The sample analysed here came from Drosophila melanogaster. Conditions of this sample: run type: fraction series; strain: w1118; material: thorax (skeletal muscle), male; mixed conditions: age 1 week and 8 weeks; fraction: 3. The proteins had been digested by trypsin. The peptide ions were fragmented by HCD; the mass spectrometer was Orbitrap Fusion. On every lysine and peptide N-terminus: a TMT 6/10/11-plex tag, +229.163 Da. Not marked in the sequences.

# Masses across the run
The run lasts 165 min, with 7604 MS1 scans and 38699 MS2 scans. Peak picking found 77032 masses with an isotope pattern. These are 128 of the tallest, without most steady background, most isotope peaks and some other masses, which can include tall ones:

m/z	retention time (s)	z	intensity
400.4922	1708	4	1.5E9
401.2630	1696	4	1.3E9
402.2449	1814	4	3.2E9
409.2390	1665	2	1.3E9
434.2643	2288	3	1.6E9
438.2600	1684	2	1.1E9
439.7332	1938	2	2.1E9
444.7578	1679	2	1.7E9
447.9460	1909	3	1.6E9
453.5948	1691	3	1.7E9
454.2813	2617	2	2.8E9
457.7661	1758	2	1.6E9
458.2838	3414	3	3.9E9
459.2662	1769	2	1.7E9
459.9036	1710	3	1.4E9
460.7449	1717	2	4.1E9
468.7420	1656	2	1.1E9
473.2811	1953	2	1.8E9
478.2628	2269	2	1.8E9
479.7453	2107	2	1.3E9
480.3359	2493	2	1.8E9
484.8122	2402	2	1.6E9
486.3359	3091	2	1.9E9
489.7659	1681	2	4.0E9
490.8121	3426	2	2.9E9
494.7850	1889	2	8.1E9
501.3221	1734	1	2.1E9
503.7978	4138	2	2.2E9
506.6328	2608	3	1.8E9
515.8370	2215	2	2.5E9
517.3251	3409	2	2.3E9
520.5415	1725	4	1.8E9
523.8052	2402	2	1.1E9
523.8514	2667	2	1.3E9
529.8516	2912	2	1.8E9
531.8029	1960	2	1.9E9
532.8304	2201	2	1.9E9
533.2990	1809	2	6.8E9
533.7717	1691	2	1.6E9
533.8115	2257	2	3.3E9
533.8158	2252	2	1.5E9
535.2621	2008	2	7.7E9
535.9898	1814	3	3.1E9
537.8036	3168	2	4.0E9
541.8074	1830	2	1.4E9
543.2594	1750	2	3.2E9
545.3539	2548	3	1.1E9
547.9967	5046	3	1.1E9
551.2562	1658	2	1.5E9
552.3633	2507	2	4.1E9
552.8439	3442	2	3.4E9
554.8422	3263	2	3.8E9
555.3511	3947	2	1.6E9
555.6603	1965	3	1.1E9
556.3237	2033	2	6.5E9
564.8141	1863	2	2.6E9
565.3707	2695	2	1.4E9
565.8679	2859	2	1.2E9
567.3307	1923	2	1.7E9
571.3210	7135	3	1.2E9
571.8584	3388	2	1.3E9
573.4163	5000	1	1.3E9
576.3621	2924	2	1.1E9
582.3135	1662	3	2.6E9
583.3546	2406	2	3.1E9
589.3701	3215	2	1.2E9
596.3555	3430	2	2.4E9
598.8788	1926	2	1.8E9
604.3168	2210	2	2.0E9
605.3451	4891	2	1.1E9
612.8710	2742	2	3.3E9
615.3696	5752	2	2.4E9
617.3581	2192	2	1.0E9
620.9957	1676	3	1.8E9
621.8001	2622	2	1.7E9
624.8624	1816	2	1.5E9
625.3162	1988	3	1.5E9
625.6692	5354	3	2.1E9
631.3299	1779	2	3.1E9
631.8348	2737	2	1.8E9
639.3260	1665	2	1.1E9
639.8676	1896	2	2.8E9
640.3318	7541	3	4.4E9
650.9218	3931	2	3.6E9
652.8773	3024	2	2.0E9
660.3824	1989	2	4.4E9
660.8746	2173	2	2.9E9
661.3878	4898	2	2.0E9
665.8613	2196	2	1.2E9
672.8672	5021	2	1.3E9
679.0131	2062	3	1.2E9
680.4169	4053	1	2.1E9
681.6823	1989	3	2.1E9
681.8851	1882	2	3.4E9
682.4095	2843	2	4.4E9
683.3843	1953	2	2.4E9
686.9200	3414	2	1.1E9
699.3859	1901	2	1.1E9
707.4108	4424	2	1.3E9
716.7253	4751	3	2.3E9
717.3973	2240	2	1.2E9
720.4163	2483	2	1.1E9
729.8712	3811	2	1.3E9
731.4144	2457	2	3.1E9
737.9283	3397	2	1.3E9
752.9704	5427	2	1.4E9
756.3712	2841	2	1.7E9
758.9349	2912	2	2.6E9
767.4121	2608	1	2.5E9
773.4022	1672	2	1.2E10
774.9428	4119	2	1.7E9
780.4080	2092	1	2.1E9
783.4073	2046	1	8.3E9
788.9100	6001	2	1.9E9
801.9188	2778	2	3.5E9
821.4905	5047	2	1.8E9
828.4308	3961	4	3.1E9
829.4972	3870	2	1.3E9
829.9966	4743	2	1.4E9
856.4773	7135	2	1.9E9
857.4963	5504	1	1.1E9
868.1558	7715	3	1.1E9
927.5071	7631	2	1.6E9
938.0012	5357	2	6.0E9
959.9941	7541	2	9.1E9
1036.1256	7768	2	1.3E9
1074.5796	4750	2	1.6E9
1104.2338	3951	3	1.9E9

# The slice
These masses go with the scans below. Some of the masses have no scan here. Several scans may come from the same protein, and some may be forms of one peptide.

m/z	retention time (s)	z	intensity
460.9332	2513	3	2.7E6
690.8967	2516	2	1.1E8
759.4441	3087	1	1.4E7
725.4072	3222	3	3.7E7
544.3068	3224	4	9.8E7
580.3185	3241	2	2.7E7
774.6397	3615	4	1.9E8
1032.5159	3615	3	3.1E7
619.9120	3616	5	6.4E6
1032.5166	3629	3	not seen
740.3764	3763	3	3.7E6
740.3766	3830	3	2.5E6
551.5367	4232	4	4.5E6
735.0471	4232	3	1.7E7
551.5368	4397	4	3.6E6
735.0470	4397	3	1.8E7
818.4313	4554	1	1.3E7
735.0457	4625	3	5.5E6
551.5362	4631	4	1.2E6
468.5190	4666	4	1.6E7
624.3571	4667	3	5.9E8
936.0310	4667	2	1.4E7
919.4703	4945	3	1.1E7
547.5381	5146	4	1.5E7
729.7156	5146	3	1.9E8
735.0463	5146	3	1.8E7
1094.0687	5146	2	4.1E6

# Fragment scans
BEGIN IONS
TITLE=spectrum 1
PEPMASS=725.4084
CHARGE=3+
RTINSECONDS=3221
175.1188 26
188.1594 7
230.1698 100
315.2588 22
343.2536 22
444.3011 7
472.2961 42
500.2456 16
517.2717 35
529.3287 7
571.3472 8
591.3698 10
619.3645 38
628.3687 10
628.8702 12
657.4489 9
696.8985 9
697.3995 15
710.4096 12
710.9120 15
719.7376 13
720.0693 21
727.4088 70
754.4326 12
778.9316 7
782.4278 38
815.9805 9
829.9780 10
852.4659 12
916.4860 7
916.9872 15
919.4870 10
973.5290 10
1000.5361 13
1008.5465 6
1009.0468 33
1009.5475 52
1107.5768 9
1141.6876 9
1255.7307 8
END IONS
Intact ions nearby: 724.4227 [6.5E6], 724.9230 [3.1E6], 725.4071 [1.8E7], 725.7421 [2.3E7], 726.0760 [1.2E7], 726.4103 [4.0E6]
ID: IEFYHNGKPLPSASR, 99%
Protein: Titin (sls, Q9I7U4)
What each peak is:
m/z 175.1188: y1
m/z 230.1698: cleaved tag
m/z 315.2588: a1
m/z 343.2536: b1
m/z 444.3011: a2
m/z 472.2961: b2
m/z 500.2456: y5-NH3
m/z 517.2717: y5
m/z 529.3287: internal NGK
m/z 571.3472: y9^2
m/z 591.3698: a3
m/z 619.3645: b3
m/z 628.3687: y10^2
m/z 628.8702: y10^2 iso1
m/z 696.8985: y11^2
m/z 697.3995: y11^2 iso1
m/z 719.7376: prec-NH3^3
m/z 720.0693: prec-NH3^3 iso1
m/z 727.4088: y7
m/z 754.4326: a4
m/z 782.4278: b4
m/z 916.4860: y14^2
m/z 916.9872: y14^2 iso1
m/z 919.4870: b5
m/z 1141.6876: y9
m/z 1255.7307: y10

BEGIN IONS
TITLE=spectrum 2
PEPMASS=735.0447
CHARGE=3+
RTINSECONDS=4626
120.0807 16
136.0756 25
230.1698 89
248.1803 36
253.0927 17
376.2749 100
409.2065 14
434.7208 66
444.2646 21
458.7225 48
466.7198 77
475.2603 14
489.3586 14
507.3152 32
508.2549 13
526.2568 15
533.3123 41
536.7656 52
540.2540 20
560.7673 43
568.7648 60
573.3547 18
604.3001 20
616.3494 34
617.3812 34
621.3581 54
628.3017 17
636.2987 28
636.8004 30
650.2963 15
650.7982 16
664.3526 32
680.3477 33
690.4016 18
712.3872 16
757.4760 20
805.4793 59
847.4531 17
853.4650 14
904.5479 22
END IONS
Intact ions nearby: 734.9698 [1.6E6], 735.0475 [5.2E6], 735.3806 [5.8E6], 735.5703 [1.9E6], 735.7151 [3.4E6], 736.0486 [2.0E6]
ID: TTTM(ox)HDFGYVALNMK, 99%
Protein: Titin (sls, Q9I7U4)
What each peak is:
m/z 120.0807: imm F
m/z 136.0756: imm Y
m/z 230.1698: cleaved tag
m/z 253.0927: internal HD
m/z 376.2749: y1
m/z 409.2065: b5^2
m/z 444.2646: y6-NH3^2
m/z 466.7198: b6^2
m/z 507.3152: y2
m/z 533.3123: b3
m/z 540.2540: b7^2
m/z 568.7648: b8^2
m/z 616.3494: b4-CH4SO
m/z 621.3581: y3
m/z 650.2963: b9^2
m/z 650.7982: b9^2 iso1
m/z 680.3477: b4
m/z 805.4793: y5
m/z 904.5479: y6

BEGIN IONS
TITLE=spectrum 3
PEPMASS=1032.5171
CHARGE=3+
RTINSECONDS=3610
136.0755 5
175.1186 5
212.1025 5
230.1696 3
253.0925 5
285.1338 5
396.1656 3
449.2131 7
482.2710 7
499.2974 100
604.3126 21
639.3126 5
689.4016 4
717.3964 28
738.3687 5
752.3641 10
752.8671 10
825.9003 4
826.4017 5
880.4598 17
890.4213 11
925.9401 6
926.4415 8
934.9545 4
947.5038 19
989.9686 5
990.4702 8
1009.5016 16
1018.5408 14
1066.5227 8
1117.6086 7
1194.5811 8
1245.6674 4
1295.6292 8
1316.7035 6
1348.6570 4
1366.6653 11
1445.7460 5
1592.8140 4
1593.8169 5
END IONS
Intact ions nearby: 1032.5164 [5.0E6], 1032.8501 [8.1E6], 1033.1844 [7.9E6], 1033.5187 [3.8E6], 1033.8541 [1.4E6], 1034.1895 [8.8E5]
ID: GSTEIYEGQTAHFEAQVAPVHDPNLR, 99%
Protein: Titin (sls, Q9I7U4)
What each peak is:
m/z 136.0755: imm Y
m/z 175.1186: y1
m/z 212.1025: internal PN
m/z 230.1696: cleaved tag
m/z 253.0925: internal HD
m/z 285.1338: internal HF
m/z 449.2131: internal PVHD
m/z 482.2710: y4-NH3
m/z 499.2974: y4
m/z 604.3126: b4
m/z 689.4016: a5
m/z 717.3964: b5
m/z 752.3641: b12^2
m/z 752.8671: b12^2 iso1
m/z 825.9003: b13^2
m/z 826.4017: b13^2 iso1
m/z 880.4598: b6
m/z 890.4213: b14^2
m/z 925.9401: b15^2
m/z 926.4415: b15^2 iso1
m/z 947.5038: y8
m/z 989.9686: b16^2
m/z 990.4702: b16^2 iso1
m/z 1009.5016: b7
m/z 1018.5408: y9
m/z 1066.5227: b8
m/z 1117.6086: y10
m/z 1194.5811: b9
m/z 1245.6674: y11
m/z 1295.6292: b10
m/z 1316.7035: y12
m/z 1348.6570: b11-H2O
m/z 1366.6653: b11
m/z 1445.7460: y13
m/z 1592.8140: y14
m/z 1593.8169: y14 iso1

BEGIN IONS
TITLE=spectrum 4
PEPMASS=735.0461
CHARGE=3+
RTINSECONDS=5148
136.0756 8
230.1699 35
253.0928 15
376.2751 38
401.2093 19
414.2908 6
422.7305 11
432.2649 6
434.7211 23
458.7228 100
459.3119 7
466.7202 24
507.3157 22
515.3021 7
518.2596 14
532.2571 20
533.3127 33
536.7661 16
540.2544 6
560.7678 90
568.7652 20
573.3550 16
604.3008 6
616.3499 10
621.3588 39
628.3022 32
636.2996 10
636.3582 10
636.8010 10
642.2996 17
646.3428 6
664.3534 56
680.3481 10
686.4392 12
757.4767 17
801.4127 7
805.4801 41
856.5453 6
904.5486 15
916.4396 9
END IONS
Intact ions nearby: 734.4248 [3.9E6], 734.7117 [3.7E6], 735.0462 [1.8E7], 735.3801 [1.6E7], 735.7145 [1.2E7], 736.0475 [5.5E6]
ID: TTTM(ox)HDFGYVALNMK, 45%; or TTTMHDFGYVALNM(ox)K, 40%; or TTTMH(ox)DFGYVALNMK, 10%
Protein: Titin (sls, Q9I7U4)
What each peak is for the first candidate:
m/z 136.0756: imm Y
m/z 230.1699: cleaved tag
m/z 376.2751: y1
m/z 432.2649: b2
m/z 466.7202: b6^2
m/z 507.3157: y2
m/z 515.3021: b3-H2O
m/z 533.3127: b3
m/z 540.2544: b7^2
m/z 568.7652: b8^2
m/z 616.3499: b4-CH4SO
m/z 621.3588: y3
m/z 636.3582: y9^2
m/z 680.3481: b4
m/z 805.4801: y5
m/z 904.5486: y6

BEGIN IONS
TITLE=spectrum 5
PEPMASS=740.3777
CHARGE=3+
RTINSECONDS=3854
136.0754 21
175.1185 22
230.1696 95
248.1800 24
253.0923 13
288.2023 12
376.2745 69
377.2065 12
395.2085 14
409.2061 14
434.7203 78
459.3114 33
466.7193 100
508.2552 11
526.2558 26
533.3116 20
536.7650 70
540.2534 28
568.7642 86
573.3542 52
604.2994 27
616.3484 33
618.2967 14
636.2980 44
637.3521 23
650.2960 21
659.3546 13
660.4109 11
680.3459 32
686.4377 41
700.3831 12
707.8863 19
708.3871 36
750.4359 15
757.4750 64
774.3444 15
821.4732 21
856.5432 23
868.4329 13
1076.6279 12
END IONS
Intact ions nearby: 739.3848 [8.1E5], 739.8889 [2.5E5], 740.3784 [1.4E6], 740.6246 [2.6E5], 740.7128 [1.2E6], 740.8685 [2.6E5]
Against scan 2, the neutral mass is about 16.00 Da heavier. Recurring here: that scan's b3, b4, b5^2, b6^2, b7^2, b8^2, b9^2 and y1. Shifted by that mass: scan 2's y3 to 637.3521, y5 to 821.4732.
ID: TTTM(ox)HDFGYVALNM(ox)K, 99%
Protein: Titin (sls, Q9I7U4)
What each peak is:
m/z 136.0754: imm Y
m/z 230.1696: cleaved tag
m/z 376.2745: y1
m/z 409.2061: b5^2
m/z 459.3114: y2-CH4SO
m/z 466.7193: b6^2
m/z 533.3116: b3
m/z 540.2534: b7^2
m/z 568.7642: b8^2
m/z 573.3542: y3-CH4SO
m/z 616.3484: b4-CH4SO
m/z 637.3521: y3
m/z 650.2960: b9^2
m/z 680.3459: b4
m/z 686.4377: y4-CH4SO
m/z 750.4359: y4
m/z 757.4750: y5-CH4SO
m/z 821.4732: y5
m/z 856.5432: y6-CH4SO
m/z 868.4329: b6-CH4SO
m/z 1076.6279: y8-CH4SO

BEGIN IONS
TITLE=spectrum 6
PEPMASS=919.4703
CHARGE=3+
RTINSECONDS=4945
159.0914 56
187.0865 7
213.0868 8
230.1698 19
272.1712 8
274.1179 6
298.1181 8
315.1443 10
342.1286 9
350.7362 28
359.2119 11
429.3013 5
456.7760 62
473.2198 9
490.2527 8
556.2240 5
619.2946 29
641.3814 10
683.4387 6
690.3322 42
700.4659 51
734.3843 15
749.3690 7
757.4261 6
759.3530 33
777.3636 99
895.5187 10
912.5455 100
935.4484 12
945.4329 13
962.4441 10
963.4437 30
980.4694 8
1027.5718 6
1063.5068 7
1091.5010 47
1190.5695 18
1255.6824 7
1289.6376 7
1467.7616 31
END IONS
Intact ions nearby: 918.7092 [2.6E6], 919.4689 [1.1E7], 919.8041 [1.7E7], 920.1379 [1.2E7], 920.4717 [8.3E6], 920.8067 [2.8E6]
ID: EMEASWQVVPDEVDPDAKPR, 99%
Protein: Titin (sls, Q9I7U4)
What each peak is:
m/z 159.0914: imm W
m/z 213.0868: internal PD
m/z 230.1698: cleaved tag
m/z 272.1712: y2
m/z 274.1179: internal SW
m/z 315.1443: internal WQ
m/z 342.1286: internal PDE
m/z 350.7362: y4^2
m/z 359.2119: b1
m/z 429.3013: internal AK
m/z 456.7760: y6^2
m/z 490.2527: b2
m/z 556.2240: internal PDEVD
m/z 619.2946: b3
m/z 641.3814: internal PDAK
m/z 683.4387: y4-NH3
m/z 690.3322: b4
m/z 700.4659: y4
m/z 734.3843: y11^2
m/z 749.3690: a5
m/z 759.3530: b5-H2O
m/z 777.3636: b5
m/z 895.5187: y6-NH3
m/z 912.5455: y6
m/z 935.4484: a6
m/z 945.4329: b6-H2O
m/z 963.4437: b6
m/z 1027.5718: y7
m/z 1063.5068: a7
m/z 1091.5010: b7
m/z 1190.5695: b8
m/z 1255.6824: y9
m/z 1289.6376: b9
m/z 1467.7616: y11

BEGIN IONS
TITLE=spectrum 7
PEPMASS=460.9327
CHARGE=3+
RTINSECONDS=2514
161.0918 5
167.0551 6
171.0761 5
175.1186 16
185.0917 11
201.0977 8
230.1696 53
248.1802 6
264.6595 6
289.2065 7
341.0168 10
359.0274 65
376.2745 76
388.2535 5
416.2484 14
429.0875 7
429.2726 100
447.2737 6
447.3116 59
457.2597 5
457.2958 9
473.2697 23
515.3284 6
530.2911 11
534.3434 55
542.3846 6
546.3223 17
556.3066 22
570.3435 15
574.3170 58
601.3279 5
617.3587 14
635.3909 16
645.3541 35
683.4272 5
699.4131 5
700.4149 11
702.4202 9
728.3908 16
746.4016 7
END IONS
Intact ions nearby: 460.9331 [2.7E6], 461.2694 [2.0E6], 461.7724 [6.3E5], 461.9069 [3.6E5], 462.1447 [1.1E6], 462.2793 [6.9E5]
ID: WGTATTSAK, 99%
Protein: Titin (sls, Q9I7U4)
What each peak is:
m/z 230.1696: cleaved tag
m/z 376.2745: y1
m/z 388.2535: a1
m/z 416.2484: b1
m/z 447.3116: y2
m/z 473.2697: b2
m/z 534.3434: y3
m/z 546.3223: a3
m/z 556.3066: b3-H2O
m/z 574.3170: b3
m/z 617.3587: a4
m/z 635.3909: y4
m/z 645.3541: b4
m/z 728.3908: b5-H2O
m/z 746.4016: b5

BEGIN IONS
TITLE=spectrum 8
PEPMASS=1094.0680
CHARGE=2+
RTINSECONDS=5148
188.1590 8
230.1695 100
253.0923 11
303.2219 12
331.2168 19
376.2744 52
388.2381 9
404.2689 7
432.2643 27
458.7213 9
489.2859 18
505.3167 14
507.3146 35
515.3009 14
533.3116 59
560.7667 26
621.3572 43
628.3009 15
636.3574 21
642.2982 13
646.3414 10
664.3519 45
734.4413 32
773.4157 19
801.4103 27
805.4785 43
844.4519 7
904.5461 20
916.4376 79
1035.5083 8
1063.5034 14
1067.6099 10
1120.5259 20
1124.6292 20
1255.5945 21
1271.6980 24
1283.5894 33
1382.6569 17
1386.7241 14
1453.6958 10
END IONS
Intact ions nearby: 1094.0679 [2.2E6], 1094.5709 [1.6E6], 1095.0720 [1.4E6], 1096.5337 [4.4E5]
Relative to scan 2, this peptide measures about 15.99 Da lighter. Recurring here: scan 2's b3, y1, y2, y3, y5 and y6. Shifted by that mass, divided by the ion's charge: scan 2's b4 to 664.3519, b8^2 to 560.7667, b9^2 to 642.2982.
ID: TTTMHDFGYVALNMK, 99%
Protein: Titin (sls, Q9I7U4)
What each peak is:
m/z 230.1695: cleaved tag
m/z 253.0923: internal HD
m/z 303.2219: a1
m/z 331.2168: b1
m/z 376.2744: y1
m/z 404.2689: a2
m/z 432.2643: b2
m/z 505.3167: a3
m/z 507.3146: y2
m/z 515.3009: b3-H2O
m/z 533.3116: b3
m/z 560.7667: b8^2
m/z 621.3572: y3
m/z 636.3574: y9^2
m/z 642.2982: b9^2
m/z 646.3414: b4-H2O
m/z 664.3519: b4
m/z 734.4413: y4
m/z 773.4157: a5
m/z 801.4103: b5
m/z 805.4785: y5
m/z 904.5461: y6
m/z 916.4376: b6
m/z 1035.5083: a7
m/z 1063.5034: b7
m/z 1067.6099: y7
m/z 1120.5259: b8
m/z 1124.6292: y8
m/z 1255.5945: a9
m/z 1271.6980: y9
m/z 1283.5894: b9
m/z 1382.6569: b10
m/z 1386.7241: y10
m/z 1453.6958: b11

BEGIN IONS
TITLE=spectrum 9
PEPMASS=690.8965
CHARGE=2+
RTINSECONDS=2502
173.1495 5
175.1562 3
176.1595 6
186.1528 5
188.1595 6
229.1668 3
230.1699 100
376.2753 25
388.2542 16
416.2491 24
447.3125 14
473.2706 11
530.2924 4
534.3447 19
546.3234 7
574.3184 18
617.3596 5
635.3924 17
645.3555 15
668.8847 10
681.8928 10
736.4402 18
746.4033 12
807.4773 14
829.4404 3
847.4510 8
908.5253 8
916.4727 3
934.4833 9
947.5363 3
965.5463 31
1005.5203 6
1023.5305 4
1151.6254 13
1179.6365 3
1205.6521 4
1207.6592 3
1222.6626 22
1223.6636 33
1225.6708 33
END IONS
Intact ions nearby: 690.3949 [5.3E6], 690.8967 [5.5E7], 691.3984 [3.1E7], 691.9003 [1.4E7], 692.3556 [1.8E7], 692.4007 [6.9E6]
Same neutral mass as scan 7, in a different charge state and at about the same time. Shared peaks include scan 7's b2, b3, b4, b5, y1, y2, y3 and y4.
ID: WGTATTSAK, 99%
Protein: Titin (sls, Q9I7U4)
What each peak is:
m/z 230.1699: cleaved tag
m/z 376.2753: y1
m/z 388.2542: a1
m/z 416.2491: b1
m/z 447.3125: y2
m/z 473.2706: b2
m/z 534.3447: y3
m/z 546.3234: a3
m/z 574.3184: b3
m/z 617.3596: a4
m/z 635.3924: y4
m/z 645.3555: b4
m/z 681.8928: prec-H2O^2
m/z 736.4402: y5
m/z 746.4033: b5
m/z 807.4773: y6
m/z 829.4404: b6-H2O
m/z 847.4510: b6
m/z 908.5253: y7
m/z 916.4727: b7-H2O
m/z 934.4833: b7
m/z 947.5363: y8-H2O
m/z 965.5463: y8
m/z 1005.5203: b8

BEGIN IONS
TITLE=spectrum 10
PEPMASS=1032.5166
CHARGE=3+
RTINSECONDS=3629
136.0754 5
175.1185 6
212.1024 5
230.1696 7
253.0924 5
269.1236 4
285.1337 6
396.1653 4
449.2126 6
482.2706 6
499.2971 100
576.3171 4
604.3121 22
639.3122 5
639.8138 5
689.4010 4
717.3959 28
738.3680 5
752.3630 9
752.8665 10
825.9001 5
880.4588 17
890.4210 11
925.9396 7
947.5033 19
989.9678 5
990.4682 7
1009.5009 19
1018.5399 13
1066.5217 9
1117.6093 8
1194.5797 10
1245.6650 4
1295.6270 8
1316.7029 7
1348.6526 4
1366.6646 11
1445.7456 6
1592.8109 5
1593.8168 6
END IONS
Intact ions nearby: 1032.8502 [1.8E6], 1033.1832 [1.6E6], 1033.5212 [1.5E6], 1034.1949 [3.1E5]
Same precursor as scan 3 and at about the same time. Recurring here: that scan's y4, y8, y9, y10, y11, y12, y13 and y14.
ID: GSTEIYEGQTAHFEAQVAPVHDPNLR, 99%
Protein: Titin (sls, Q9I7U4)
What each peak is:
m/z 136.0754: imm Y
m/z 175.1185: y1
m/z 212.1024: internal PN
m/z 230.1696: cleaved tag
m/z 253.0924: internal HD
m/z 285.1337: internal HF
m/z 449.2126: internal PVHD
m/z 482.2706: y4-NH3
m/z 499.2971: y4
m/z 576.3171: a4
m/z 604.3121: b4
m/z 689.4010: a5
m/z 717.3959: b5
m/z 752.3630: b12^2
m/z 752.8665: b12^2 iso1
m/z 825.9001: b13^2
m/z 880.4588: b6
m/z 890.4210: b14^2
m/z 925.9396: b15^2
m/z 947.5033: y8
m/z 989.9678: b16^2
m/z 990.4682: b16^2 iso1
m/z 1009.5009: b7
m/z 1018.5399: y9
m/z 1066.5217: b8
m/z 1117.6093: y10
m/z 1194.5797: b9
m/z 1245.6650: y11
m/z 1295.6270: b10
m/z 1316.7029: y12
m/z 1348.6526: b11-H2O
m/z 1366.6646: b11
m/z 1445.7456: y13
m/z 1592.8109: y14
m/z 1593.8168: y14 iso1

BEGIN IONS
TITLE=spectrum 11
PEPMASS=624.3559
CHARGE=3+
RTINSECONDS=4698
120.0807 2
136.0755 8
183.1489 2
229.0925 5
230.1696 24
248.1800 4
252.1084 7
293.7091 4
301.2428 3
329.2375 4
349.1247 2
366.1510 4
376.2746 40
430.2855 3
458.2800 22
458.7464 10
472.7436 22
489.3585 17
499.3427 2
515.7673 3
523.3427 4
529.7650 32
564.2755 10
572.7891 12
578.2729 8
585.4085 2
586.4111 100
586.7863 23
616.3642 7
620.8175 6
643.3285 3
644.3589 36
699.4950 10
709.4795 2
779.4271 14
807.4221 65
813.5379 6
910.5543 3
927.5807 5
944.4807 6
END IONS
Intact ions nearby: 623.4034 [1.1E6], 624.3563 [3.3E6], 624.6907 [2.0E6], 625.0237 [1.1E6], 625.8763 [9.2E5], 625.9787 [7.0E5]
ID: VEWYHNNLPLK, 99%
Protein: Titin (sls, Q9I7U4)
What each peak is:
m/z 136.0755: imm Y
m/z 229.0925: internal NN
m/z 230.1696: cleaved tag
m/z 252.1084: internal HN
m/z 293.7091: y3^2
m/z 301.2428: a1
m/z 329.2375: b1
m/z 366.1510: internal HNN
m/z 376.2746: y1
m/z 430.2855: a2
m/z 458.2800: b2
m/z 472.7436: b5^2
m/z 489.3585: y2
m/z 529.7650: b6^2
m/z 578.2729: b7-NH3^2
m/z 586.4111: y3
m/z 586.7863: b7^2
m/z 616.3642: a3
m/z 643.3285: b8^2
m/z 644.3589: b3
m/z 699.4950: y4
m/z 779.4271: a4
m/z 807.4221: b4
m/z 813.5379: y5
m/z 910.5543: y6-NH3
m/z 927.5807: y6
m/z 944.4807: b5

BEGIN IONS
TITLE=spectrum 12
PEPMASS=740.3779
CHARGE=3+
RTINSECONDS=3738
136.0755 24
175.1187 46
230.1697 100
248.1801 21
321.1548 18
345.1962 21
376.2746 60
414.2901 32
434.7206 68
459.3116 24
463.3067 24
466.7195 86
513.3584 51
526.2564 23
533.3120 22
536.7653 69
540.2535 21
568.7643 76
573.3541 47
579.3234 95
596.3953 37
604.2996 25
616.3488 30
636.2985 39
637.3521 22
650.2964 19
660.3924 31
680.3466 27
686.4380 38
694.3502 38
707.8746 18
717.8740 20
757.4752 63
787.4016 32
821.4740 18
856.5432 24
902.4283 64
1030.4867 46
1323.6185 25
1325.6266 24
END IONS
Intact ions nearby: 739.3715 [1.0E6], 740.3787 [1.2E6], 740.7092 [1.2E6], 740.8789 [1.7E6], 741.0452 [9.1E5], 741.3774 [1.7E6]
Same precursor as scan 5, but 2 min earlier. Recurring here: scan 5's b4, b6^2, b7^2, b8^2, b9^2, y1, y3 and y5.
ID: TTTM(ox)HDFGYVALNM(ox)K, 99%
Protein: Titin (sls, Q9I7U4)
What each peak is:
m/z 136.0755: imm Y
m/z 230.1697: cleaved tag
m/z 376.2746: y1
m/z 459.3116: y2-CH4SO
m/z 466.7195: b6^2
m/z 533.3120: b3
m/z 540.2535: b7^2
m/z 568.7643: b8^2
m/z 573.3541: y3-CH4SO
m/z 616.3488: b4-CH4SO
m/z 637.3521: y3
m/z 650.2964: b9^2
m/z 680.3466: b4
m/z 686.4380: y4-CH4SO
m/z 757.4752: y5-CH4SO
m/z 821.4740: y5
m/z 856.5432: y6-CH4SO

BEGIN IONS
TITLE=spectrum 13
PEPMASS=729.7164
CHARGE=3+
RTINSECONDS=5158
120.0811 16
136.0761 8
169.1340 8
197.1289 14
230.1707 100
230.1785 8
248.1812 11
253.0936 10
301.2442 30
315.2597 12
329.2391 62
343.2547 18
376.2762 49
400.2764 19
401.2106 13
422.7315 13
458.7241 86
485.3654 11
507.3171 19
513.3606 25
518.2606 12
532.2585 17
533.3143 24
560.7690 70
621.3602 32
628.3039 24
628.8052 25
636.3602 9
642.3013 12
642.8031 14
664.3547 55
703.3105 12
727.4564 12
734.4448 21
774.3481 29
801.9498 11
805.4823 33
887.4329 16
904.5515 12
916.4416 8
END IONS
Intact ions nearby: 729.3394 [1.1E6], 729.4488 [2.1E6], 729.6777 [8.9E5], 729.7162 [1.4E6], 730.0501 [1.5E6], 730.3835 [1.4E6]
The same neutral mass as scan 8, at another charge and at about the same time. The peaks in common include that scan's b9^2, y1, y2, y3, y4, y5, y6 and y9^2.
ID: TTTMHDFGYVALNMK, 99%
Protein: Titin (sls, Q9I7U4)
What each peak is:
m/z 120.0811: imm F
m/z 136.0761: imm Y
m/z 230.1707: cleaved tag
m/z 253.0936: internal HD
m/z 376.2762: y1
m/z 401.2106: b5^2
m/z 458.7241: b6^2
m/z 507.3171: y2
m/z 532.2585: b7^2
m/z 533.3143: b3
m/z 560.7690: b8^2
m/z 621.3602: y3
m/z 636.3602: y9^2
m/z 642.3013: b9^2
m/z 642.8031: b9^2 iso1
m/z 664.3547: b4
m/z 734.4448: y4
m/z 805.4823: y5
m/z 904.5515: y6
m/z 916.4416: b6

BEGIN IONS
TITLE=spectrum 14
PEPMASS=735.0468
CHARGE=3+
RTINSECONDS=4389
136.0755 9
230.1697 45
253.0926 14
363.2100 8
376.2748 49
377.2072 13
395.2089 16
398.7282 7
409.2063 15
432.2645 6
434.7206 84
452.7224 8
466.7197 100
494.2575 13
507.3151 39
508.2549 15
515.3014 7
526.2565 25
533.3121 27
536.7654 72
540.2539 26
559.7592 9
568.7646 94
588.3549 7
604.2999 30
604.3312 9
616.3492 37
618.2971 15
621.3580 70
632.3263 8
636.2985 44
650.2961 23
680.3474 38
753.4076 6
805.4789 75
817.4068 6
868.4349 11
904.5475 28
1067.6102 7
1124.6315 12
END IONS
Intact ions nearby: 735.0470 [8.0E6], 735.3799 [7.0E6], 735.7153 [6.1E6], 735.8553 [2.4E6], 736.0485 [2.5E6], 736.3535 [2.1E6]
The same precursor as scan 2, but 4 min earlier. Shared peaks include that scan's b7^2, b8^2, b9^2, y1, y2, y3, y5 and y6.
ID: TTTM(ox)HDFGYVALNMK, 99%
Protein: Titin (sls, Q9I7U4)
What each peak is:
m/z 136.0755: imm Y
m/z 230.1697: cleaved tag
m/z 253.0926: internal HD
m/z 376.2748: y1
m/z 409.2063: b5^2
m/z 432.2645: b2
m/z 466.7197: b6^2
m/z 507.3151: y2
m/z 515.3014: b3-H2O
m/z 533.3121: b3
m/z 540.2539: b7^2
m/z 559.7592: b8-H2O^2
m/z 568.7646: b8^2
m/z 604.3312: y3-NH3
m/z 616.3492: b4-CH4SO
m/z 621.3580: y3
m/z 650.2961: b9^2
m/z 680.3474: b4
m/z 753.4076: b5-CH4SO
m/z 805.4789: y5
m/z 817.4068: b5
m/z 868.4349: b6-CH4SO
m/z 904.5475: y6
m/z 1067.6102: y7
m/z 1124.6315: y8

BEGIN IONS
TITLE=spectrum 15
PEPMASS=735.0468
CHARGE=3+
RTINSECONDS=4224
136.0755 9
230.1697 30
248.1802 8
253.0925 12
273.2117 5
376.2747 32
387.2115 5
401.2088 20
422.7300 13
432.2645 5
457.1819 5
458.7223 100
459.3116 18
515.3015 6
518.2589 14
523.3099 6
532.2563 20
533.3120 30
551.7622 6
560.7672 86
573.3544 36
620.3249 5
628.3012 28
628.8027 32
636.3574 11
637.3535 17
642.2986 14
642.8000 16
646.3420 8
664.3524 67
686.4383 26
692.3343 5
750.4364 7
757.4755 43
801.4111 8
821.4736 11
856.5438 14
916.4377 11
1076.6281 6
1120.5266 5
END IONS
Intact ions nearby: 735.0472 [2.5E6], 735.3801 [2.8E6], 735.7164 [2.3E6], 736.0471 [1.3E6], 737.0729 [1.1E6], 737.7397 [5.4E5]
The same precursor as scan 14, but 3 min earlier. A modification may sit on another residue here, which would move the fragments between the two sites. Recurring here: scan 14's b2, b3 and y1.
ID: TTTMHDFGYVALNM(ox)K, 99%
Protein: Titin (sls, Q9I7U4)
What each peak is:
m/z 136.0755: imm Y
m/z 230.1697: cleaved tag
m/z 253.0925: internal HD
m/z 376.2747: y1
m/z 401.2088: b5^2
m/z 432.2645: b2
m/z 457.1819: internal HDFG
m/z 458.7223: b6^2
m/z 459.3116: y2-CH4SO
m/z 515.3015: b3-H2O
m/z 523.3099: y2
m/z 532.2563: b7^2
m/z 533.3120: b3
m/z 551.7622: b8-H2O^2
m/z 560.7672: b8^2
m/z 573.3544: y3-CH4SO
m/z 620.3249: y3-NH3
m/z 636.3574: a4
m/z 637.3535: y3
m/z 642.2986: b9^2
m/z 642.8000: b9^2 iso1
m/z 646.3420: b4-H2O
m/z 664.3524: b4
m/z 686.4383: y4-CH4SO
m/z 750.4364: y4
m/z 757.4755: y5-CH4SO
m/z 801.4111: b5
m/z 821.4736: y5
m/z 856.5438: y6-CH4SO
m/z 916.4377: b6
m/z 1076.6281: y8-CH4SO
m/z 1120.5266: b8

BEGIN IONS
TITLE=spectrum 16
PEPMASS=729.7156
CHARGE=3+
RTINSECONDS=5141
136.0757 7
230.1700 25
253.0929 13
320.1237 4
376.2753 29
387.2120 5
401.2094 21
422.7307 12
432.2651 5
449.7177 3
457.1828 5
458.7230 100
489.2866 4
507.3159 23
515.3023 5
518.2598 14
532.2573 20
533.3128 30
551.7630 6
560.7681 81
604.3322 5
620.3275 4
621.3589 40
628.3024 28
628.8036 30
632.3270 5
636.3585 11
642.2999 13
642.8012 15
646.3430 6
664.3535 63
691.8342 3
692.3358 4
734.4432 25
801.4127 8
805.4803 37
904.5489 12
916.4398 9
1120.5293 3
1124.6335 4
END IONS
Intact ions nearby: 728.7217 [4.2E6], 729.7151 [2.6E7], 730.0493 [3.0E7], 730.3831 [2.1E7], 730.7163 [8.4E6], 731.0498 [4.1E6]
Same precursor as scan 13 and at about the same time. Recurring here: that scan's b9^2, y1, y2, y3, y4, y5, y6 and y9^2.
ID: TTTMHDFGYVALNMK, 99%
Protein: Titin (sls, Q9I7U4)
What each peak is:
m/z 136.0757: imm Y
m/z 230.1700: cleaved tag
m/z 253.0929: internal HD
m/z 320.1237: internal DFG
m/z 376.2753: y1
m/z 401.2094: b5^2
m/z 432.2651: b2
m/z 449.7177: b6-H2O^2
m/z 457.1828: internal HDFG
m/z 458.7230: b6^2
m/z 507.3159: y2
m/z 515.3023: b3-H2O
m/z 532.2573: b7^2
m/z 533.3128: b3
m/z 551.7630: b8-H2O^2
m/z 560.7681: b8^2
m/z 604.3322: y3-NH3
m/z 621.3589: y3
m/z 636.3585: y9^2
m/z 642.2999: b9^2
m/z 642.8012: b9^2 iso1
m/z 646.3430: b4-H2O
m/z 664.3535: b4
m/z 691.8342: b10^2
m/z 692.3358: b10^2 iso1
m/z 734.4432: y4
m/z 801.4127: b5
m/z 805.4803: y5
m/z 904.5489: y6
m/z 916.4398: b6
m/z 1120.5293: b8
m/z 1124.6335: y8

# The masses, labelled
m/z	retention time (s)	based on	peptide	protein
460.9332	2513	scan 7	WGTATTSAK	sls
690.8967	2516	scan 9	WGTATTSAK	sls
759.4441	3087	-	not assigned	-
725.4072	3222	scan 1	IEFYHNGKPLPSASR	sls
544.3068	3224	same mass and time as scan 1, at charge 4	IEFYHNGKPLPSASR	sls
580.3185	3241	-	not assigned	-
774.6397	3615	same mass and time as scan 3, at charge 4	GSTEIYEGQTAHFEAQVAPVHDPNLR	sls
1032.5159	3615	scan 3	GSTEIYEGQTAHFEAQVAPVHDPNLR	sls
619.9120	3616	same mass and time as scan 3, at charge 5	GSTEIYEGQTAHFEAQVAPVHDPNLR	sls
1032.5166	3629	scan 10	GSTEIYEGQTAHFEAQVAPVHDPNLR	sls
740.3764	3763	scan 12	TTTM(ox)HDFGYVALNM(ox)K	sls
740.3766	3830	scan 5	TTTM(ox)HDFGYVALNM(ox)K	sls
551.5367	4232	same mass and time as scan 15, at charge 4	TTTMHDFGYVALNM(ox)K	sls
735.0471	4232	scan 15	TTTMHDFGYVALNM(ox)K	sls
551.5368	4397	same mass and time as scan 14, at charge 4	TTTM(ox)HDFGYVALNMK	sls
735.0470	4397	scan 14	TTTM(ox)HDFGYVALNMK	sls
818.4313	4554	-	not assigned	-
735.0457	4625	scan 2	TTTM(ox)HDFGYVALNMK	sls
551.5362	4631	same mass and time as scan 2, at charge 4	TTTM(ox)HDFGYVALNMK	sls
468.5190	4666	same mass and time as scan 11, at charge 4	VEWYHNNLPLK	sls
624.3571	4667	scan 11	VEWYHNNLPLK	sls
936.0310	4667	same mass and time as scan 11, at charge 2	VEWYHNNLPLK	sls
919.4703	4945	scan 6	EMEASWQVVPDEVDPDAKPR	sls
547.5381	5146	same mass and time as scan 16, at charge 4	TTTMHDFGYVALNMK	sls
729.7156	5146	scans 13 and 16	TTTMHDFGYVALNMK	sls
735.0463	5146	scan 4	TTTM(ox)HDFGYVALNMK (site uncertain)	sls
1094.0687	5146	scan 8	TTTMHDFGYVALNMK	sls

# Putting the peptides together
- Scans 1, 2, 3, 4, 5, 6, 7, 8, 9, 10, 11, 12, 13, 14, 15 and 16: 6 peptides of Titin (sls, Q9I7U4). These scans cover residues 1591-1601, 1739-1753, 2230-2270, 3757-3765 and 4070-4089 of its 18141 residues.